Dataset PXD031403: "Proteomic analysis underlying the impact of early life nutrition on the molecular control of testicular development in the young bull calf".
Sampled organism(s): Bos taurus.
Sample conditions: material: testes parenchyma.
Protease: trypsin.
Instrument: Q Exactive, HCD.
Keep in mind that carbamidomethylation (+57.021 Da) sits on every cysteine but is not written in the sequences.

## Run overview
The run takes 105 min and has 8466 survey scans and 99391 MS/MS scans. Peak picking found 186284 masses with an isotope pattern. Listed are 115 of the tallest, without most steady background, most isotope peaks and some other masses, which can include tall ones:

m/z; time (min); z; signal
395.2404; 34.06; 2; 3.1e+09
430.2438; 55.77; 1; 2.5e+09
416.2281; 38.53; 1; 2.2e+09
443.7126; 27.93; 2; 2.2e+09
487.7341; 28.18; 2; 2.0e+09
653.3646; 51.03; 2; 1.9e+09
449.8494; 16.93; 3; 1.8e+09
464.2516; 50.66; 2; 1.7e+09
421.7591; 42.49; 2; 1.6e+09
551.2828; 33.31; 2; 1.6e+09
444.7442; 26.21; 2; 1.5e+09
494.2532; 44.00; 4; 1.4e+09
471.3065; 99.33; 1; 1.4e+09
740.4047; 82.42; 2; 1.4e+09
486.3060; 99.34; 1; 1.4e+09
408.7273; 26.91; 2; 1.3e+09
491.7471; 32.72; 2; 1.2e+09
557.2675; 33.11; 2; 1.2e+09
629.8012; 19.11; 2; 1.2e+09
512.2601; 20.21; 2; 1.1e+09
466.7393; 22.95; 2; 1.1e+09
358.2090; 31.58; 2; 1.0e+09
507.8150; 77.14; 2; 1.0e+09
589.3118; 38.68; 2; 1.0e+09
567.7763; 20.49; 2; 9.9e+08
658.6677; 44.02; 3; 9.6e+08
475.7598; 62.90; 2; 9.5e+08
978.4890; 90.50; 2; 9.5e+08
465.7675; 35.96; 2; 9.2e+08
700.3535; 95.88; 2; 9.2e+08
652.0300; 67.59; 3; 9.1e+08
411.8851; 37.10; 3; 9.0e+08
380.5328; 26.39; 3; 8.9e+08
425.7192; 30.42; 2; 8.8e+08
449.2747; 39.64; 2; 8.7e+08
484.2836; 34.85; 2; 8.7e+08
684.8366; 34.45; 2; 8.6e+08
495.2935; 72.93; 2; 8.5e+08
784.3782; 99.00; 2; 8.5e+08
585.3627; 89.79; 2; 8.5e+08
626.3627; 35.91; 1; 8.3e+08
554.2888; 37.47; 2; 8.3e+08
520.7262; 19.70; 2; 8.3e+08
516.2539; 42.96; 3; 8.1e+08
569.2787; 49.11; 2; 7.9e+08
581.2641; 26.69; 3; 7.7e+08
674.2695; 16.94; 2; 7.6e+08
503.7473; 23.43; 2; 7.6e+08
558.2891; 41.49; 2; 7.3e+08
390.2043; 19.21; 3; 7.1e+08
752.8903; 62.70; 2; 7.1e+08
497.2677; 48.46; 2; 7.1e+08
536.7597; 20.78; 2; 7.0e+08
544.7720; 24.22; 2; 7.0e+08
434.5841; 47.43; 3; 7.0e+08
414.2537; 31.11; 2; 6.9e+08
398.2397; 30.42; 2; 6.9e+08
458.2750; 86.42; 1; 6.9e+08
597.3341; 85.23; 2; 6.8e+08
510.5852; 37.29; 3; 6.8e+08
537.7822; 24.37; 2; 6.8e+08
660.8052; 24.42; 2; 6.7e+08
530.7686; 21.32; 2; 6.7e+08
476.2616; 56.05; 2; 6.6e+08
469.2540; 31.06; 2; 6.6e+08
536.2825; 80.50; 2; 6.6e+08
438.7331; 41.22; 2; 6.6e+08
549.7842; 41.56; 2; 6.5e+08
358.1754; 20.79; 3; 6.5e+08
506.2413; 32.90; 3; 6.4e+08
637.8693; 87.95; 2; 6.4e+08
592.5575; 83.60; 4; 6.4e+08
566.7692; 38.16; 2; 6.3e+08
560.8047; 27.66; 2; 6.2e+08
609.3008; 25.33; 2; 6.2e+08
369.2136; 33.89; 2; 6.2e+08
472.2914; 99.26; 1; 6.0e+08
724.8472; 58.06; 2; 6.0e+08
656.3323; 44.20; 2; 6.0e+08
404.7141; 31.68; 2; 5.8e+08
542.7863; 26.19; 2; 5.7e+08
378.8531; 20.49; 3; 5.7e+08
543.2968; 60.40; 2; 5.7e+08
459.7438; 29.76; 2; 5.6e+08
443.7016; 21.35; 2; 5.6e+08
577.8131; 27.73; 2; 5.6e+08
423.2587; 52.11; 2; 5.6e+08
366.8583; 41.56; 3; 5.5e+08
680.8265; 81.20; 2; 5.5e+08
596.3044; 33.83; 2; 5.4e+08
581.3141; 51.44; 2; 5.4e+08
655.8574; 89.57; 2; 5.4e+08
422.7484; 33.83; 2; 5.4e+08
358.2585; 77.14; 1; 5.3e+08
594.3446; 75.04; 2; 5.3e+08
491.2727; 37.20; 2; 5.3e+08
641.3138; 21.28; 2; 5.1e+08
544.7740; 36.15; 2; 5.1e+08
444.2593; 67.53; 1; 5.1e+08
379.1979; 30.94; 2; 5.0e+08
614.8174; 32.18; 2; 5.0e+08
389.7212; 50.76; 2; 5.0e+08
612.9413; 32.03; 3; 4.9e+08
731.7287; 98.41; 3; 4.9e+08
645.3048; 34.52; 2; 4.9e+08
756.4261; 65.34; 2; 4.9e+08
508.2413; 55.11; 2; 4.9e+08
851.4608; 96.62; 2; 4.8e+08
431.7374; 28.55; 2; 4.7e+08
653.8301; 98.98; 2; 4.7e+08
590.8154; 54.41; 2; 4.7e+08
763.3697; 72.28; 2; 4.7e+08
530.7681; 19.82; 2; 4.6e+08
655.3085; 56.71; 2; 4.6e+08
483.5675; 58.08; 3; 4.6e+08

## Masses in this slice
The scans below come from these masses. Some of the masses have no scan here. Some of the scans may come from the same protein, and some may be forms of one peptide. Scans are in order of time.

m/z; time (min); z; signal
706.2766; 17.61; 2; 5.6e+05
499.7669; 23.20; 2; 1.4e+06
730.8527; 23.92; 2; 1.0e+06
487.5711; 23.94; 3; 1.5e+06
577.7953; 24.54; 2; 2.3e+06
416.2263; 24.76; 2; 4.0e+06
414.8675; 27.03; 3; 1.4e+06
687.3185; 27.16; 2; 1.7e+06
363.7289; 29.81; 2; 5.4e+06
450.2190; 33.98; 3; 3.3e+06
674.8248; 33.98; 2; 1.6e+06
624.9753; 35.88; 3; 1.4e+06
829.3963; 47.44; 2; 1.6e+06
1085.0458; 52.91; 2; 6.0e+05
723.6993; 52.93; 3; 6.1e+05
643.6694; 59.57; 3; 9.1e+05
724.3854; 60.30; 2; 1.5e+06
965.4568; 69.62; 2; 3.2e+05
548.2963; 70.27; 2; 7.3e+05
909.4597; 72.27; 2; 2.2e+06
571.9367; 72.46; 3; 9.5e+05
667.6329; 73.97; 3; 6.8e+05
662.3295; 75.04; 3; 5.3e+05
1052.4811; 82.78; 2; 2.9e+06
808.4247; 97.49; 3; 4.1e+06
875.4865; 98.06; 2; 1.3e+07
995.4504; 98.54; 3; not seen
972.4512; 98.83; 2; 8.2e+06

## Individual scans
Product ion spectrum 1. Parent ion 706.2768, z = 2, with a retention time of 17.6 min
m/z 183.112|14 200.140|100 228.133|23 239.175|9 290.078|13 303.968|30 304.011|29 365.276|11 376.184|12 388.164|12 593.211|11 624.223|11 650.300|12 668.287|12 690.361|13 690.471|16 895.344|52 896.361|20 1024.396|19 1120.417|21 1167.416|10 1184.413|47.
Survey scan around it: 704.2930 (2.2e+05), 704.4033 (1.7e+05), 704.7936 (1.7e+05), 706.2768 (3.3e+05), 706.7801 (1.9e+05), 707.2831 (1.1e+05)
Ranked matches:
* NICEGGEEM[Oxidation]DNK: 90%
Labelled peaks: [(376.184, "y3"), (895.344, "y8"), (1024.396, "y9"), (1184.413, "y10"), (228.133, "b2"), (388.164, "b3"), (1120.417, "y10-CH4SO"), (200.140, "a2"), (290.078, "CE internal")]

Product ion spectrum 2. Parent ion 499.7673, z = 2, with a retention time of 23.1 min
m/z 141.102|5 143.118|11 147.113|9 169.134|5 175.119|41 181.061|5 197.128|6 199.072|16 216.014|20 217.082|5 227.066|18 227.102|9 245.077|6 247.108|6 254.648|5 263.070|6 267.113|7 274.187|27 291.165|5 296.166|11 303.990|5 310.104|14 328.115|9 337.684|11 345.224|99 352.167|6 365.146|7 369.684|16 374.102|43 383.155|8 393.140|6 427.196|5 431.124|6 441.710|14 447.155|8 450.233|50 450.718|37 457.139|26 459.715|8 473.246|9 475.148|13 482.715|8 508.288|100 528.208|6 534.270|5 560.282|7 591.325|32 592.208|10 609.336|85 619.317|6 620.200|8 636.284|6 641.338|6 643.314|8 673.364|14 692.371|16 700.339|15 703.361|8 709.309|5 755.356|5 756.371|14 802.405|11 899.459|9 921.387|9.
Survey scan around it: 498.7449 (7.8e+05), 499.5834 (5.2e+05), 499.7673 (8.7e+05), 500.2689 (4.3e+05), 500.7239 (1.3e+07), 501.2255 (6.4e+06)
Ranked matches:
* VPEINGQNK: 75%
Labelled peaks: [(147.113, "y1"), (560.282, "y5"), (673.364, "y6"), (802.405, "y7"), (899.459, "y8"), (450.233, "y8^2+"), (197.128, "b2"), (169.134, "a2")]

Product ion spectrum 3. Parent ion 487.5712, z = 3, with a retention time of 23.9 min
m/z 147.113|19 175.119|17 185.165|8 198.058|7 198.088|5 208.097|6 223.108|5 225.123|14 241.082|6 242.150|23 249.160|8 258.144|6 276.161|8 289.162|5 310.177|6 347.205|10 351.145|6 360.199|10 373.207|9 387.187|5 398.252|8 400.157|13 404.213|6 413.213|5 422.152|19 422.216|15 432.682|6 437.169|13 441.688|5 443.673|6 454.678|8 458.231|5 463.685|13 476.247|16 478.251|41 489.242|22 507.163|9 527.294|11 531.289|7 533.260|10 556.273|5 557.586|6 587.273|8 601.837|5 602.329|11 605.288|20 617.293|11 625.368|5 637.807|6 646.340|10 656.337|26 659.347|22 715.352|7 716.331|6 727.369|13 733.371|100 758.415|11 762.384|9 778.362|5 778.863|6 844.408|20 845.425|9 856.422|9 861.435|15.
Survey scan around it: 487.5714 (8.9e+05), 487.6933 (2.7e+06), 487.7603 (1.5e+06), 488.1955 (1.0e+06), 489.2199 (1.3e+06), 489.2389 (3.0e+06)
Ranked matches:
* RQLEEAEEEATR: 99%
Labelled peaks: [(175.119, "y1"), (347.205, "y3"), (476.247, "y4"), (605.288, "y5"), (398.252, "b3"), (527.294, "b4"), (656.337, "b5"), (727.369, "b6"), (856.422, "b7"), (458.231, "y4-H2O"), (587.273, "y5-H2O"), (716.331, "y6-H2O")]
Probable second peptide in the scan: LQSLEQEK [z=2] - y1 147.113, b2 242.150, y3 404.213, y4 533.260, y5 646.340, y6 733.371, y7 861.435

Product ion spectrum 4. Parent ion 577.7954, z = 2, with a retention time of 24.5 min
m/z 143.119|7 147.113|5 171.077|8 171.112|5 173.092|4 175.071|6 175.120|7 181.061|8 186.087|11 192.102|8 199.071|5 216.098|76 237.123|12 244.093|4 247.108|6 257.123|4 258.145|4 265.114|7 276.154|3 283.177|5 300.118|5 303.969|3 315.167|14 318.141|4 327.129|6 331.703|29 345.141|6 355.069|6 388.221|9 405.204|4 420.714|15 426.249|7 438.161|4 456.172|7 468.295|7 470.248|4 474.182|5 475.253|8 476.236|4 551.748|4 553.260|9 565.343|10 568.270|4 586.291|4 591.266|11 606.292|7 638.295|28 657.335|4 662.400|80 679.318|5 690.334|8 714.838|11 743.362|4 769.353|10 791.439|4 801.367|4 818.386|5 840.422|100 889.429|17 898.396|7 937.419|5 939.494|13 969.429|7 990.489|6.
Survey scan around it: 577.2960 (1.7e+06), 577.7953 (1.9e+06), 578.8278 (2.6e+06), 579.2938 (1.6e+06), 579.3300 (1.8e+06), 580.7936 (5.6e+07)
Ranked matches:
* SQVPSTEGPPR: 99%
Labelled peaks: [(175.120, "y1"), (426.249, "y4"), (743.362, "y7"), (840.422, "y8"), (420.714, "y8^2+"), (939.494, "y9"), (470.248, "y9^2+"), (216.098, "b2"), (315.167, "b3"), (199.071, "b2-NH3")]
Probable second peptide in the scan: YTAQVDAEEK [z=2] - y1 147.113, y2 276.154, y4 476.236, y5 591.266, y6 690.334, y7 818.386, y8 889.429

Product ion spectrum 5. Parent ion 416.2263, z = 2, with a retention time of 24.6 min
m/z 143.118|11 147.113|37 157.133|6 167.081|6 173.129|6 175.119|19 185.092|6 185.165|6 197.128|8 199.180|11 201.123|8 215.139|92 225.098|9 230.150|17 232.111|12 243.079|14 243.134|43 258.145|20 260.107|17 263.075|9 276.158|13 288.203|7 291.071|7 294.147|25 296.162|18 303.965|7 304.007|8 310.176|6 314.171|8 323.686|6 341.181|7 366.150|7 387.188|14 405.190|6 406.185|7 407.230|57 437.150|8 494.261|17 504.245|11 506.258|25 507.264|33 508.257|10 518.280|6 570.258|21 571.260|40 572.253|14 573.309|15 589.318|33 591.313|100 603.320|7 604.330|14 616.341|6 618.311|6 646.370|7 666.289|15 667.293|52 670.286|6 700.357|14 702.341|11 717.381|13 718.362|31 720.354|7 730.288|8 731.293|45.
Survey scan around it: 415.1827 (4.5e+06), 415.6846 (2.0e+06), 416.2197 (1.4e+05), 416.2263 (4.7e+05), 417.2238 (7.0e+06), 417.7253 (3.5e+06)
Ranked matches:
* LEALEEK: 55%
* IEALEEK: 25%
* IEAIEEK: 15%
Labelled peaks under the best match: [(147.113, "y1"), (276.158, "y2"), (518.280, "y4"), (589.318, "y5"), (718.362, "y6"), (243.134, "b2"), (314.171, "b3"), (258.145, "y2-H2O"), (387.188, "y3-H2O"), (700.357, "y6-H2O"), (296.162, "b3-H2O"), (215.139, "a2")]

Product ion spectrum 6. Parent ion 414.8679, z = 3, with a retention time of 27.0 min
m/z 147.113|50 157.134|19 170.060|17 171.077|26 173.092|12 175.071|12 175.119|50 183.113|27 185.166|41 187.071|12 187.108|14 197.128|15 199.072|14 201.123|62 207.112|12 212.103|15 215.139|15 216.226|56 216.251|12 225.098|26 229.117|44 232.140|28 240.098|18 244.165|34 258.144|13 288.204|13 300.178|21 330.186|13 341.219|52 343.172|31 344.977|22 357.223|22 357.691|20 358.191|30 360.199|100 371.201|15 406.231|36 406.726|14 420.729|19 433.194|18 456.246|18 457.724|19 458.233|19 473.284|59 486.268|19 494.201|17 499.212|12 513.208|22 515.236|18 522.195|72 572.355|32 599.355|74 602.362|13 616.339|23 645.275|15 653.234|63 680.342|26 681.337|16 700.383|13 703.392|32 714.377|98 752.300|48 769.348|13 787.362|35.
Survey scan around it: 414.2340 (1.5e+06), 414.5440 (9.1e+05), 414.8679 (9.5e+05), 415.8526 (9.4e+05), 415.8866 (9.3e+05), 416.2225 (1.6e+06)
Ranked matches:
* ESDAHMVIQGR: 99%
Labelled peaks: [(175.119, "y1"), (232.140, "y2"), (360.199, "y3"), (473.284, "y4"), (572.355, "y5"), (703.392, "y6"), (420.729, "y7^2+"), (456.246, "y8^2+"), (343.172, "y3-NH3"), (199.072, "b2-H2O"), (522.195, "b5-H2O"), (653.234, "b6-H2O"), (752.300, "b7-H2O"), (433.194, "b8-H2O^2+"), (341.219, "VIQ internal")]

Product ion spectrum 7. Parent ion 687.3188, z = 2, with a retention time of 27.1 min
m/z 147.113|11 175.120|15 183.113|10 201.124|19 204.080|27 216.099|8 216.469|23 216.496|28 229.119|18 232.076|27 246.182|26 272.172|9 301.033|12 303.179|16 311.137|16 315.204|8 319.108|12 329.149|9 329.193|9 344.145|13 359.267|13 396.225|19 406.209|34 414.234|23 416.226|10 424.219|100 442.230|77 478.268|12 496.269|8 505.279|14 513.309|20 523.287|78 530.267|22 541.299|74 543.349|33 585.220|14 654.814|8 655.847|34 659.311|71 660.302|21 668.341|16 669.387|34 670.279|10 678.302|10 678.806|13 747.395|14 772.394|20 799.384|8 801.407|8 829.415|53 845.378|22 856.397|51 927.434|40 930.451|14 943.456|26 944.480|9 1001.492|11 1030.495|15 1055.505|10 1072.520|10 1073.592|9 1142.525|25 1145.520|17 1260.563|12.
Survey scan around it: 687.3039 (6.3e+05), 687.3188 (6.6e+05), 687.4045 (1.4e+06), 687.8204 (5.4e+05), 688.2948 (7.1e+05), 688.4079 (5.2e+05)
Ranked matches:
* LDDSNGIENSGPR: 99%
Labelled peaks: [(175.120, "y1"), (272.172, "y2"), (329.193, "y3"), (416.226, "y4"), (530.267, "y5"), (659.311, "y6"), (772.394, "y7"), (829.415, "y8"), (943.456, "y9"), (1030.495, "y10"), (1145.520, "y11"), (229.119, "b2"), (344.145, "b3"), (406.209, "y8-H2O^2+"), (585.220, "b6-NH3"), (201.124, "a2"), (678.806, "parent-NH3^2+")]
Probable second peptide in the scan: CASQAGMTAYGTR [z=2] - b2 232.076, b3 319.108, y6 668.341, y8 856.397, y9 927.434, y11 1142.525

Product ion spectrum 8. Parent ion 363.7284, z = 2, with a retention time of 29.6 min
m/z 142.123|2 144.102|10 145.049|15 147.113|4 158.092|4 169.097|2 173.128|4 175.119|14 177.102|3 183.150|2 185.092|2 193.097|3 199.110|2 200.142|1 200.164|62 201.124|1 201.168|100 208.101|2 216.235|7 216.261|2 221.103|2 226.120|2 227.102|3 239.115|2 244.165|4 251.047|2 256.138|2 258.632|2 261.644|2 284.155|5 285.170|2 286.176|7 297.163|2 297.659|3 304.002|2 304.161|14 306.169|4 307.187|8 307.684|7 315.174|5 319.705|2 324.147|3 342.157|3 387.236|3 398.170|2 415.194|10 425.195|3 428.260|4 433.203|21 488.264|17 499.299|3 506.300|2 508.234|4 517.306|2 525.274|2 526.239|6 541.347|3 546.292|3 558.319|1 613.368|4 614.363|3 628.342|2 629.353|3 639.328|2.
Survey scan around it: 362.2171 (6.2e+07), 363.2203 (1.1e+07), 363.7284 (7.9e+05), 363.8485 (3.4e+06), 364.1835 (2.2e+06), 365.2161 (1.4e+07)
Ranked matches:
* LPQAAVK: 80%
Labelled peaks: [(147.113, "y1"), (613.368, "y6"), (307.187, "y6^2+"), (183.150, "a2")]

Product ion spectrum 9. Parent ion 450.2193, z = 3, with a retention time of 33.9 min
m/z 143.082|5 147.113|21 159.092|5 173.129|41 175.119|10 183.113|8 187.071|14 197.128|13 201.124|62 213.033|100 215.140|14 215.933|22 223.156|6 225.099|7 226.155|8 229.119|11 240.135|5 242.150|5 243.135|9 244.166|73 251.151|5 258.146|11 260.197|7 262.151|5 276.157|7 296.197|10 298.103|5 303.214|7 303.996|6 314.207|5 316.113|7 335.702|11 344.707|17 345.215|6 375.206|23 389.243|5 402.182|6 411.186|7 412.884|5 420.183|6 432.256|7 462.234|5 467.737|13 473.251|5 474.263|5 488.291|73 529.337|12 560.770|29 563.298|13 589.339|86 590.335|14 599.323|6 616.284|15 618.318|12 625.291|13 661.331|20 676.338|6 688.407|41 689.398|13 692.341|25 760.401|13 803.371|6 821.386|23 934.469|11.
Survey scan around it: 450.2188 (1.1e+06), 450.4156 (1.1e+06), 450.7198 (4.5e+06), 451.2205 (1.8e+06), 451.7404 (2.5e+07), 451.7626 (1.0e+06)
Ranked matches:
* VEGELEEMERK: 99%
Labelled peaks: [(147.113, "y1"), (303.214, "y2"), (432.256, "y3"), (563.298, "y4"), (692.341, "y5"), (821.386, "y6"), (934.469, "y7"), (467.737, "y7^2+"), (560.770, "y9^2+"), (625.291, "y10^2+"), (229.119, "b2"), (803.371, "y6-H2O"), (616.284, "y10-H2O^2+"), (201.124, "a2"), (258.146, "a3"), (298.103, "EGE-H2O internal"), (316.113, "EGE internal")]

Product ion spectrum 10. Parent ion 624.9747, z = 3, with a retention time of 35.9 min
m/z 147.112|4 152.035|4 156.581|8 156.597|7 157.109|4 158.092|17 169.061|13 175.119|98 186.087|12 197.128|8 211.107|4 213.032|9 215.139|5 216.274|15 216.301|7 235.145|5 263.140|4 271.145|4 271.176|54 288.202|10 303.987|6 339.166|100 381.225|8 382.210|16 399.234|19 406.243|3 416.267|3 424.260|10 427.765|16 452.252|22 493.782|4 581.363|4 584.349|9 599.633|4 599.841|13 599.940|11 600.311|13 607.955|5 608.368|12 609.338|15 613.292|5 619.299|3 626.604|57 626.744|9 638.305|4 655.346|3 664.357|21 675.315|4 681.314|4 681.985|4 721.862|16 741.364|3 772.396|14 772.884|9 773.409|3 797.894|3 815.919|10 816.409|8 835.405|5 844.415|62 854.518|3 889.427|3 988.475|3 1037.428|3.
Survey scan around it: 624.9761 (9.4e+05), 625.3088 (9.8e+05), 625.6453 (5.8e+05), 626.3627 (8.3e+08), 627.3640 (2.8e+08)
Ranked matches:
* GQGSTDEGTADERAPLIR: 99%
Labelled peaks: [(175.119, "y1"), (288.202, "y2"), (854.518, "y7"), (427.765, "y7^2+"), (599.841, "y11^2+"), (664.357, "y12^2+"), (721.862, "y13^2+"), (772.396, "y14^2+"), (815.919, "y15^2+"), (844.415, "y16^2+"), (186.087, "b2"), (157.109, "y1-H2O"), (271.176, "y2-NH3"), (655.346, "y12-H2O^2+"), (835.405, "y16-H2O^2+"), (169.061, "b2-NH3"), (158.092, "a2"), (619.299, "parent-NH3^3+")]

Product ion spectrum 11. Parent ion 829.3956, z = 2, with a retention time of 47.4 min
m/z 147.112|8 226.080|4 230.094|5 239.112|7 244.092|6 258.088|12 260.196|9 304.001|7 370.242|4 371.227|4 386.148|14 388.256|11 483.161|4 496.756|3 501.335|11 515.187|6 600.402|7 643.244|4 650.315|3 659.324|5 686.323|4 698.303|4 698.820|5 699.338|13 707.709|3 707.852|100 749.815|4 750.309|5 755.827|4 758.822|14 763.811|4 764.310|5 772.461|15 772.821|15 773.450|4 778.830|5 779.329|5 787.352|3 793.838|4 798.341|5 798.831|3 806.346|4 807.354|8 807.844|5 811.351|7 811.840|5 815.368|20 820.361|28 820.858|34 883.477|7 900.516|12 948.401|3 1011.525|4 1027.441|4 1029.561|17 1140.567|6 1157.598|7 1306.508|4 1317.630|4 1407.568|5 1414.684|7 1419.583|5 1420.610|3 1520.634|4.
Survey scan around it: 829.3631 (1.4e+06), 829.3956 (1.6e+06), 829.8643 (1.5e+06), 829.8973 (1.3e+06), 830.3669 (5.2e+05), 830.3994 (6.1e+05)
Ranked matches:
* ENPCQEQGDVIQIK: 99%
Labelled peaks: [(147.112, "y1"), (260.196, "y2"), (388.256, "y3"), (501.335, "y4"), (600.402, "y5"), (772.461, "y7"), (900.516, "y8"), (1029.561, "y9"), (1157.598, "y10"), (1317.630, "y11"), (659.324, "y11^2+"), (1414.684, "y12"), (707.852, "y12^2+"), (244.092, "b2"), (370.242, "y3-H2O"), (371.227, "y3-NH3"), (883.477, "y8-NH3"), (1140.567, "y10-NH3"), (650.315, "y11-H2O^2+"), (699.338, "y12-NH3^2+"), (226.080, "b2-H2O"), (483.161, "b4-H2O"), (230.094, "PC-CO internal"), (258.088, "PC internal"), (386.148, "PCQ internal"), (515.187, "PCQE internal"), (643.244, "PCQEQ internal")]

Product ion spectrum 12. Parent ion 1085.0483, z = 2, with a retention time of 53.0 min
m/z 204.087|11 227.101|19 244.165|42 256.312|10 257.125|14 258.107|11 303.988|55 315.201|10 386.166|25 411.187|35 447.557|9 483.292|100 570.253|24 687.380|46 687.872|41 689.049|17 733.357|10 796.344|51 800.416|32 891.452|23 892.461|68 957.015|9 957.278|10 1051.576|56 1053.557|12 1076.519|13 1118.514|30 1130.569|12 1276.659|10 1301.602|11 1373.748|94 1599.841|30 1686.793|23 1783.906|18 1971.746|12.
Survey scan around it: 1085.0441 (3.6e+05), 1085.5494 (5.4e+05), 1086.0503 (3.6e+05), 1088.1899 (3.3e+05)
Ranked matches:
* AGQEPSPEPPQPGTDVVPAAPK: 90%
Labelled peaks: [(244.165, "y2"), (315.201, "y3"), (483.292, "y5"), (1051.576, "y11"), (1373.748, "y14"), (687.380, "y14^2+"), (1599.841, "y16"), (800.416, "y16^2+"), (1783.906, "y18"), (892.461, "y18^2+"), (257.125, "b3"), (386.166, "b4"), (570.253, "b6"), (796.344, "b8"), (1118.514, "b11"), (1686.793, "b17"), (1076.519, "parent-NH3^2+"), (227.101, "EP internal"), (258.107, "QE internal"), (411.187, "EPSP internal")]

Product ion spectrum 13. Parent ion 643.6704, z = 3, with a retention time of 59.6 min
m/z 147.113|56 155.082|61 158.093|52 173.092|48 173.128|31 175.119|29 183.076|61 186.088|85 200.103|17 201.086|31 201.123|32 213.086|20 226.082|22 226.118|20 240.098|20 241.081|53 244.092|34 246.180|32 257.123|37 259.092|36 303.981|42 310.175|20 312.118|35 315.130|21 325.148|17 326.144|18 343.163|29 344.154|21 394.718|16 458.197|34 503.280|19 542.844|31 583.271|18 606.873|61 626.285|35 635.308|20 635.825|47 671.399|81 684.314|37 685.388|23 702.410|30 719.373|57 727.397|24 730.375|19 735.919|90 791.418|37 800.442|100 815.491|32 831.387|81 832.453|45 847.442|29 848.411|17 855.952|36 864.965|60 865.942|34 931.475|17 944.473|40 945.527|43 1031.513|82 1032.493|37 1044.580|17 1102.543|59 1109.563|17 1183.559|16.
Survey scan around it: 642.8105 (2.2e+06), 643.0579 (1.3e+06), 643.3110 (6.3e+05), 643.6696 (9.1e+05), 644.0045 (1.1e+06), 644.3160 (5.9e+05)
Ranked matches:
* EAEEEEQRILQQSIVK: 99%
Labelled peaks: [(147.113, "y1"), (246.180, "y2"), (702.410, "y6"), (815.491, "y7"), (542.844, "y9^2+"), (606.873, "y10^2+"), (671.399, "y11^2+"), (735.919, "y12^2+"), (800.442, "y13^2+"), (864.965, "y14^2+"), (201.086, "b2"), (685.388, "y6-NH3"), (727.397, "y12-NH3^2+"), (791.418, "y13-H2O^2+"), (855.952, "y14-H2O^2+"), (183.076, "b2-H2O"), (312.118, "b3-H2O"), (173.092, "a2")]
Probable second peptide in the scan: NAASLFTASDYK [z=2] - b2 186.088, b3 257.123, y2 310.175, b4 344.154, y5 583.271, y6 684.314, y7 831.387, y8 944.473, y10 1102.543

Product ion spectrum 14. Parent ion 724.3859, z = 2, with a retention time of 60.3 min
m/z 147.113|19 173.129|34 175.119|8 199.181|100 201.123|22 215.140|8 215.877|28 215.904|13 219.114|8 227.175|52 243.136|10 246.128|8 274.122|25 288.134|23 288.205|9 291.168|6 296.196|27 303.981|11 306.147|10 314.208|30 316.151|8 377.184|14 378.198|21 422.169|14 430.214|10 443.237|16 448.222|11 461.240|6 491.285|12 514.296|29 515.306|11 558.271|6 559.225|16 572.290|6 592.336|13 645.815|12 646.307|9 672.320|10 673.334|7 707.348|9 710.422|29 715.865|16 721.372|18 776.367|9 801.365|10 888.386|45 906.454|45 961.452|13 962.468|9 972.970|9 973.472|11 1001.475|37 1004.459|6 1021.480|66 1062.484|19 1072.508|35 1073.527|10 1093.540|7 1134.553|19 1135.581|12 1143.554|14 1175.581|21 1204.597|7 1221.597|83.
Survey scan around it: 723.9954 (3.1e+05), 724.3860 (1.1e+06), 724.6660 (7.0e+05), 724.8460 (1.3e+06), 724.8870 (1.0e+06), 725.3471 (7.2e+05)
Ranked matches:
* LLSLDGQETLSGSK: 99%
Labelled peaks: [(147.113, "y1"), (291.168, "y3"), (378.198, "y4"), (491.285, "y5"), (592.336, "y6"), (721.372, "y7"), (906.454, "y9"), (1021.480, "y10"), (1134.553, "y11"), (1221.597, "y12"), (227.175, "b2"), (314.208, "b3"), (1004.459, "y10-NH3"), (296.196, "b3-H2O"), (199.181, "a2"), (173.129, "LS-CO internal"), (201.123, "LS internal"), (215.140, "TL internal"), (316.151, "SLD internal")]
Probable second peptide in the scan: GTFAALSELHCDK [z=2] - b3 306.147, b4 377.184, y3 422.169, b5 448.222, y4 559.225, y7 888.386, y8 1001.475, y9 1072.508, y10 1143.554

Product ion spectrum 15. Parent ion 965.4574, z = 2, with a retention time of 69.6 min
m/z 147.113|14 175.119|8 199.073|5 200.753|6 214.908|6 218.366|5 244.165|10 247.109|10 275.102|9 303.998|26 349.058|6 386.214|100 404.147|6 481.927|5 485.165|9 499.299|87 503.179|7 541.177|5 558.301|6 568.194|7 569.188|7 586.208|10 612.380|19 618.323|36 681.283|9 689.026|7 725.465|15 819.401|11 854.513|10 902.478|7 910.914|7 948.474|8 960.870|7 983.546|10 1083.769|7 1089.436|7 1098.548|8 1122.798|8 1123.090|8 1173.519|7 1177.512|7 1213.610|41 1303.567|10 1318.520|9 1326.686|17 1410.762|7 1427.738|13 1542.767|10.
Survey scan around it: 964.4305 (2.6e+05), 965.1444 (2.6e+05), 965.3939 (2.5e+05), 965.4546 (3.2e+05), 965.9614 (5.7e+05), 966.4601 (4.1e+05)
Ranked matches:
* ESGNDTIDDEELILPNR: 99%
Labelled peaks: [(175.119, "y1"), (386.214, "y3"), (499.299, "y4"), (612.380, "y5"), (725.465, "y6"), (854.513, "y7"), (983.546, "y8"), (1213.610, "y10"), (1326.686, "y11"), (1427.738, "y12"), (1542.767, "y13"), (503.179, "b5"), (1318.520, "b12"), (199.073, "b2-H2O"), (485.165, "b5-H2O"), (586.208, "b6-H2O")]

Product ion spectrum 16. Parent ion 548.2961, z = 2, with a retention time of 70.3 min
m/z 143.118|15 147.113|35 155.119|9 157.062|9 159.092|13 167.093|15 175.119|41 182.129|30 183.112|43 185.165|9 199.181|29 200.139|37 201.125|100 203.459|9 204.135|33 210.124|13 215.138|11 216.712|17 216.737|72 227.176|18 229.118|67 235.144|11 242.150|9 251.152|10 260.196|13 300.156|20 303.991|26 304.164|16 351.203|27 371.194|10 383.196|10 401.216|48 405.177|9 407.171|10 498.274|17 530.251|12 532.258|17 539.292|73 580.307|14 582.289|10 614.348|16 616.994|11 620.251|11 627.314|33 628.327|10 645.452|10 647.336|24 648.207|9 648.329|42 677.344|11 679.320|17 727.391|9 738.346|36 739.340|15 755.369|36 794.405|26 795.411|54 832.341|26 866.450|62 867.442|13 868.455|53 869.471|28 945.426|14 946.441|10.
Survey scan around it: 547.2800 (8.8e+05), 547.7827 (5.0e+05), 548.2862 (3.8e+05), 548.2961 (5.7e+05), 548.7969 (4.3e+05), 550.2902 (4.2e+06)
Ranked matches:
* QVIQEFFGK: 99%
Labelled peaks: [(147.113, "y1"), (204.135, "y2"), (351.203, "y3"), (498.274, "y4"), (627.314, "y5"), (755.369, "y6"), (868.455, "y7"), (738.346, "y6-NH3"), (210.124, "b2-H2O"), (580.307, "b5-H2O"), (200.139, "a2"), (539.292, "parent-H2O^2+"), (371.194, "IQE internal"), (405.177, "QEF internal")]

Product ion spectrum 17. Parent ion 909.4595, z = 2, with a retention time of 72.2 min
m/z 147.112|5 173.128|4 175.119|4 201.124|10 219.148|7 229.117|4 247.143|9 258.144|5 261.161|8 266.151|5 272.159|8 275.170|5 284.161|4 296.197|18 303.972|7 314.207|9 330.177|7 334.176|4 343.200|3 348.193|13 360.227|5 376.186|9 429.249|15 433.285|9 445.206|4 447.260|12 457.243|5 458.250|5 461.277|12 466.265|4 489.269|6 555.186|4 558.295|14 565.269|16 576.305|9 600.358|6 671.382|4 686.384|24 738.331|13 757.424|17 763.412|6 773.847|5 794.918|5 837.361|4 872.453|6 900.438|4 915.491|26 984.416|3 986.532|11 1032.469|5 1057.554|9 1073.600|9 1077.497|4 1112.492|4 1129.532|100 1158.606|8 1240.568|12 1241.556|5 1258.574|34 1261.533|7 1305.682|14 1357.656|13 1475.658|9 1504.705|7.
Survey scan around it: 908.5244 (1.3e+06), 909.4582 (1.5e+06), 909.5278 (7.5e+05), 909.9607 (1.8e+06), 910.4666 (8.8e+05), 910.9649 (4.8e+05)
Ranked matches:
* ISIFVEPCDAPQSVQK: 99%
Labelled peaks: [(147.112, "y1"), (275.170, "y2"), (686.384, "y6"), (757.424, "y7"), (872.453, "y8"), (1032.469, "y9"), (1129.532, "y10"), (565.269, "y10^2+"), (1258.574, "y11"), (1504.705, "y13"), (201.124, "b2"), (314.207, "b3"), (461.277, "b4"), (1357.656, "b12"), (258.144, "y2-NH3"), (1112.492, "y10-NH3"), (1240.568, "y11-H2O"), (1241.556, "y11-NH3"), (296.197, "b3-H2O"), (671.382, "b6-H2O"), (173.128, "a2"), (433.285, "a4"), (900.438, "parent-H2O^2+"), (219.148, "FV-CO internal"), (229.117, "VE internal"), (247.143, "FV internal"), (261.161, "IF internal"), (348.193, "SIF internal"), (360.227, "IFV internal"), (376.186, "FVE internal"), (447.260, "SIFV internal"), (489.269, "IFVE internal")]

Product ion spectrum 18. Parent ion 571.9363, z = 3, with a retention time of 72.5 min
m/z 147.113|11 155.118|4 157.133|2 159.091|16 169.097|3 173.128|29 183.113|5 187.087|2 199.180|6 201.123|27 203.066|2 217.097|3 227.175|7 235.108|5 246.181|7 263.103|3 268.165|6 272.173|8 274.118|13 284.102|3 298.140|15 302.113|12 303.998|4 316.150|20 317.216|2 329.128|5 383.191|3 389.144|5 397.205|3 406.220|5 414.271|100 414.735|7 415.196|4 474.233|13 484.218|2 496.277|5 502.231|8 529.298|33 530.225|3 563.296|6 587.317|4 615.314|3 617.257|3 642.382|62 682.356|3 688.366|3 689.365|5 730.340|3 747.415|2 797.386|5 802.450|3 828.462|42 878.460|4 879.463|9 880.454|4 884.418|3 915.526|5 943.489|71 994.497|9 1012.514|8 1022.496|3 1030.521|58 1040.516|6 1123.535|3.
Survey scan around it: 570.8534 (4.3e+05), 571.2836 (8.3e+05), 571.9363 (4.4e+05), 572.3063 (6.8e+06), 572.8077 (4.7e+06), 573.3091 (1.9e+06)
Ranked matches:
* CSVPFTAVEFHYEK: 60%
Labelled peaks: [(147.113, "y1"), (1022.496, "y8"), (1123.535, "y9"), (329.128, "b3-H2O")]

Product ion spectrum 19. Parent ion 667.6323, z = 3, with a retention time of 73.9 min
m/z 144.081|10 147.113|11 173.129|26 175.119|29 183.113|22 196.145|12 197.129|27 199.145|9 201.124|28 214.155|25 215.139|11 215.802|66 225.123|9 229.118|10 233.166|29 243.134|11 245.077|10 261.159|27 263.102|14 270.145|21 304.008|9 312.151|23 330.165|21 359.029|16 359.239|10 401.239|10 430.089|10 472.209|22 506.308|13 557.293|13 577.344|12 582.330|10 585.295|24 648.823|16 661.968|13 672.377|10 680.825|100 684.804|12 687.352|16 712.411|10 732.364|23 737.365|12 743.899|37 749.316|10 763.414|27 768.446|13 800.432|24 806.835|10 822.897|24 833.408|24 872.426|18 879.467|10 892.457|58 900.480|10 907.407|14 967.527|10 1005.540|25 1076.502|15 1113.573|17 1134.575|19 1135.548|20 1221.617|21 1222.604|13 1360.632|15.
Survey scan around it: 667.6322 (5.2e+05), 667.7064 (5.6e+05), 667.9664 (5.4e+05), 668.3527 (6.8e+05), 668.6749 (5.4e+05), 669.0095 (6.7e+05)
Ranked matches:
* QIFDEYENETFLCHR: 99%
Labelled peaks: [(175.119, "y1"), (472.209, "y3"), (585.295, "y4"), (732.364, "y5"), (833.408, "y6"), (1076.502, "y8"), (684.804, "y10^2+"), (749.316, "y11^2+"), (806.835, "y12^2+"), (225.123, "b2-NH3"), (214.155, "a2"), (661.968, "parent-NH3^3+")]
Probable second peptide in the scan: ISEIEDAAFLAR [z=2] - b2 201.124, b3 330.165, y3 359.239, y4 506.308, y5 577.344, y7 763.414, y8 892.457, y9 1005.540, y10 1134.575, y11 1221.617

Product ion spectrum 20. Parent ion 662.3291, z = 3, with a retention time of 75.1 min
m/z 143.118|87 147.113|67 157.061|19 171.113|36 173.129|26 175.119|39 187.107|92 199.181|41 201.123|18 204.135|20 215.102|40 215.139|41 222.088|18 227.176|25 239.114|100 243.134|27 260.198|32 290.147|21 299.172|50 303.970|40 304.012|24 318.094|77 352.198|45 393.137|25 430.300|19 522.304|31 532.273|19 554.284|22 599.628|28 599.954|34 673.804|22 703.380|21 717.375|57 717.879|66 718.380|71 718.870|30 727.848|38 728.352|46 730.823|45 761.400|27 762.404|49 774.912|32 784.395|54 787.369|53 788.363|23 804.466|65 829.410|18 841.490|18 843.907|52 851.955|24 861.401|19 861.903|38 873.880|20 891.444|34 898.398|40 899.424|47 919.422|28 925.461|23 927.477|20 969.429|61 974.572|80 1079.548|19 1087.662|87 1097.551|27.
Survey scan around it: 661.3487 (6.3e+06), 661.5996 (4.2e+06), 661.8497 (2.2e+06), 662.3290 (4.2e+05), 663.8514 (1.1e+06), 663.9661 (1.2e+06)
Ranked matches:
* GIQLLNDYVAHNDIEDR: 99%
Labelled peaks: [(175.119, "y1"), (290.147, "y2"), (532.273, "y4"), (898.398, "y7"), (969.429, "y8"), (673.804, "y11^2+"), (730.823, "y12^2+"), (787.369, "y13^2+"), (843.907, "y14^2+"), (171.113, "b2"), (299.172, "b3"), (899.424, "y15-NH3^2+"), (143.118, "a2")]

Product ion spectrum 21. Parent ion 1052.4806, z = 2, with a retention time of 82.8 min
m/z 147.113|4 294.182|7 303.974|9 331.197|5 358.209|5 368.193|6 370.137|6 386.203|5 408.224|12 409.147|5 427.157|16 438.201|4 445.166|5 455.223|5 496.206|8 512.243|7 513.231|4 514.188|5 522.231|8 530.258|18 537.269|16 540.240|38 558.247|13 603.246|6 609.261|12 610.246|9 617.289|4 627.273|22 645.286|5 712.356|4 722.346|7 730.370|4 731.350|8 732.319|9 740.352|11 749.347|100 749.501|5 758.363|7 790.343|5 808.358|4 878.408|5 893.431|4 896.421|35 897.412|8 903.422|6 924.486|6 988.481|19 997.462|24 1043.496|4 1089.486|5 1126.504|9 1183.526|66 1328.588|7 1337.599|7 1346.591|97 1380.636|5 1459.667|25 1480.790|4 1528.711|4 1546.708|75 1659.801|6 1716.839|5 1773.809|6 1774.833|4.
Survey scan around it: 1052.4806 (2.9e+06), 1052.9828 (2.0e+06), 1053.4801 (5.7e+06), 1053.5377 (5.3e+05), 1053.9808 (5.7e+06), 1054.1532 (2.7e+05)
Ranked matches:
* GDGTGGISIYGETFPDENFK: 99%
Labelled peaks: [(147.113, "y1"), (294.182, "y2"), (408.224, "y3"), (537.269, "y4"), (749.347, "y6"), (896.421, "y7"), (997.462, "y8"), (1126.504, "y9"), (1183.526, "y10"), (1346.591, "y11"), (1459.667, "y12"), (1546.708, "y13"), (1659.801, "y14"), (1716.839, "y15"), (1773.809, "y16"), (445.166, "b6"), (558.247, "b7"), (645.286, "b8"), (758.363, "b9"), (731.350, "y6-H2O"), (732.319, "y6-NH3"), (878.408, "y7-H2O"), (1328.588, "y11-H2O"), (1528.711, "y13-H2O"), (370.137, "b5-H2O"), (427.157, "b6-H2O"), (540.240, "b7-H2O"), (627.273, "b8-H2O"), (740.352, "b9-H2O"), (903.422, "b10-H2O"), (1089.486, "b12-H2O"), (1337.599, "b14-H2O"), (530.258, "a7"), (617.289, "a8"), (730.370, "a9")]

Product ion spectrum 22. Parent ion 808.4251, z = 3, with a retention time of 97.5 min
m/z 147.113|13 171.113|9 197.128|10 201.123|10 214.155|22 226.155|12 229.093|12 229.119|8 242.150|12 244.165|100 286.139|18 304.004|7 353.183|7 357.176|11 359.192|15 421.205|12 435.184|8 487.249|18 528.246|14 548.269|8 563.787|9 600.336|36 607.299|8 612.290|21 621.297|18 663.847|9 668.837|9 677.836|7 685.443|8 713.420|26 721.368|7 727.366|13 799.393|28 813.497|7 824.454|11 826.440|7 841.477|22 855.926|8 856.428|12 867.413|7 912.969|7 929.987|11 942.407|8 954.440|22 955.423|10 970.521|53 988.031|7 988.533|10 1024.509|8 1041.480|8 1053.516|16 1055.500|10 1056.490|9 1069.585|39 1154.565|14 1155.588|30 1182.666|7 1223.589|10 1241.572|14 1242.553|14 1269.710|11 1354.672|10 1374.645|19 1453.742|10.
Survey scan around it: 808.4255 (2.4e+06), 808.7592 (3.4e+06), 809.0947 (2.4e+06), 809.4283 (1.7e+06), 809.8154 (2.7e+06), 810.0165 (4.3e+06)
Ranked matches:
* IGDYVQQHGGVSLVEQLLQDPK: 99%
Labelled peaks: [(147.113, "y1"), (244.165, "y2"), (359.192, "y3"), (487.249, "y4"), (600.336, "y5"), (713.420, "y6"), (841.477, "y7"), (970.521, "y8"), (1069.585, "y9"), (1182.666, "y10"), (1269.710, "y11"), (988.031, "y18^2+"), (1155.588, "y21^2+"), (171.113, "b2"), (286.139, "b3"), (548.269, "b5"), (1055.500, "b10"), (528.246, "b10^2+"), (1154.565, "b11"), (1241.572, "b12"), (621.297, "b12^2+"), (1354.672, "b13"), (677.836, "b13^2+"), (1453.742, "b14"), (727.366, "b14^2+"), (855.926, "b16^2+"), (226.155, "y2-H2O"), (824.454, "y7-NH3"), (929.987, "y17-NH3^2+"), (1223.589, "b12-H2O"), (612.290, "b12-H2O^2+"), (668.837, "b13-H2O^2+"), (201.123, "SL internal"), (214.155, "QL-CO internal"), (229.119, "VE internal"), (242.150, "QL internal"), (357.176, "VEQ internal"), (435.184, "GDYV internal"), (856.428, "b16^2+ iso1"), (988.533, "y18^2+ iso1")]

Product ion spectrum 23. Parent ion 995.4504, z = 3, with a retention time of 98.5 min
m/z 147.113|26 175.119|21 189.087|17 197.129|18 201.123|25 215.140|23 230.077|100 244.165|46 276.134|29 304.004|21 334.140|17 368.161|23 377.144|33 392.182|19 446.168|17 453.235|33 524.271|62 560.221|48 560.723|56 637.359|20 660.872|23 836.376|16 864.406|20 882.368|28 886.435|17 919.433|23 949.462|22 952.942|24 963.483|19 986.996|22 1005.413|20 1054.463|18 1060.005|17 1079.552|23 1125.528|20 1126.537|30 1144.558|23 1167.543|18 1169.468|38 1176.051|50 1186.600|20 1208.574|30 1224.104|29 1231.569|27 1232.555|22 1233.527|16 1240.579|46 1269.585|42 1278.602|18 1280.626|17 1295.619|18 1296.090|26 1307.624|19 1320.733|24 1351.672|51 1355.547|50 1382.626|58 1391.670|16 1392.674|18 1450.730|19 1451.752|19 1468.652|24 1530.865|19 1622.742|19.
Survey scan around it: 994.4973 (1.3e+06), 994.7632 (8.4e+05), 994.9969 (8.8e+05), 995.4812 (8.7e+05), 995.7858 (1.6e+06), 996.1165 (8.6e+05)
Ranked matches:
* DNFQETMEAM[Oxidation]HIMGFSHEEILSMLK: 45%
* DNFQETMEAMHIM[Oxidation]GFSHEEILSMLK: 35%
* DNFQETM[Oxidation]EAMHIMGFSHEEILSMLK: 5%
Labelled peaks under the best match: [(147.113, "y1"), (1186.600, "y10"), (886.435, "y15^2+"), (1060.005, "y18^2+"), (1125.528, "y19^2+"), (1176.051, "y20^2+"), (1240.579, "y21^2+"), (230.077, "b2"), (377.144, "b3"), (1167.543, "y20-NH3^2+"), (1208.574, "y21-CH4SO^2+"), (1231.569, "y21-H2O^2+"), (1295.619, "y22-H2O^2+"), (1296.090, "y22-NH3^2+")]

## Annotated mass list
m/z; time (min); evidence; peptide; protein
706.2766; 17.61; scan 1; NICEGGEEM[Oxidation]DNK; POLR2A
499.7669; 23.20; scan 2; VPEINGQNK (uncertain); EMB, if the peptide is right
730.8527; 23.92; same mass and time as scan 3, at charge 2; RQLEEAEEEATR; MYH10
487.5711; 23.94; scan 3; RQLEEAEEEATR; MYH10
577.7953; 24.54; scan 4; SQVPSTEGPPR; ABCB6
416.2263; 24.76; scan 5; LEALEEK (I or L uncertain); HARS1 (or a close relative)
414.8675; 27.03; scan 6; ESDAHMVIQGR; NXF3
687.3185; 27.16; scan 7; LDDSNGIENSGPR; EMB
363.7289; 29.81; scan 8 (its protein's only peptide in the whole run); LPQAAVK (uncertain); SPACDR, if the peptide is right (rests on one peptide)
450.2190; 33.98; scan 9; VEGELEEMERK; MYH10
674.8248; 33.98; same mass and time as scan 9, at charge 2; VEGELEEMERK; MYH10
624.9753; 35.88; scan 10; GQGSTDEGTADERAPLIR; SCARB2
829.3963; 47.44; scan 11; ENPCQEQGDVIQIK; NELFA
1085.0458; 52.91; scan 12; AGQEPSPEPPQPGTDVVPAAPK; FLYWCH2
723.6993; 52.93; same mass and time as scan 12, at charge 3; AGQEPSPEPPQPGTDVVPAAPK; FLYWCH2
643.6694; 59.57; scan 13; EAEEEEQRILQQSIVK; PDCL3
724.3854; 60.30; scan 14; LLSLDGQETLSGSK; NXF3
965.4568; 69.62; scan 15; ESGNDTIDDEELILPNR; PHF3
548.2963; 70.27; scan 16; QVIQEFFGK; HSPA13
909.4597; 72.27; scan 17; ISIFVEPCDAPQSVQK; NXF3
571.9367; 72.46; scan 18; CSVPFTAVEFHYEK (uncertain); NXF3, if the peptide is right
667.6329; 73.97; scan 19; QIFDEYENETFLCHR; MOBKL3
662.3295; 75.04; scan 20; GIQLLNDYVAHNDIEDR; ITIH5
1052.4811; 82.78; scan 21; GDGTGGISIYGETFPDENFK; PPIC
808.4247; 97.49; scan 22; IGDYVQQHGGVSLVEQLLQDPK; HARS1
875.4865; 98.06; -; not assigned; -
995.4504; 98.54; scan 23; DNFQETMEAM[Oxidation]HIMGFSHEEILSMLK (site uncertain); MYH10
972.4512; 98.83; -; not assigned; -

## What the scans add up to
- Scans 3, 9 and 23: 3 peptides of Myosin-10 (MYH10, Q27991). These scans cover residues 324-348, 871-881 and 1884-1895 of its 1976 residues.
- Scans 5 and 22: 2 peptides of Histidine--tRNA ligase, cytoplasmic (HARS1, Q2KI84). These scans cover residues 267-288 and 397-403 of its 509 residues. 1 of the peptides could also come from a close relative.
- Scans 6, 14 and 17: 3 peptides of Nuclear RNA export factor 3 (NXF3, Q0II93). These scans cover residues 43-53, 169-184 and 310-323 of its 529 residues. Scan 18 may belong here too.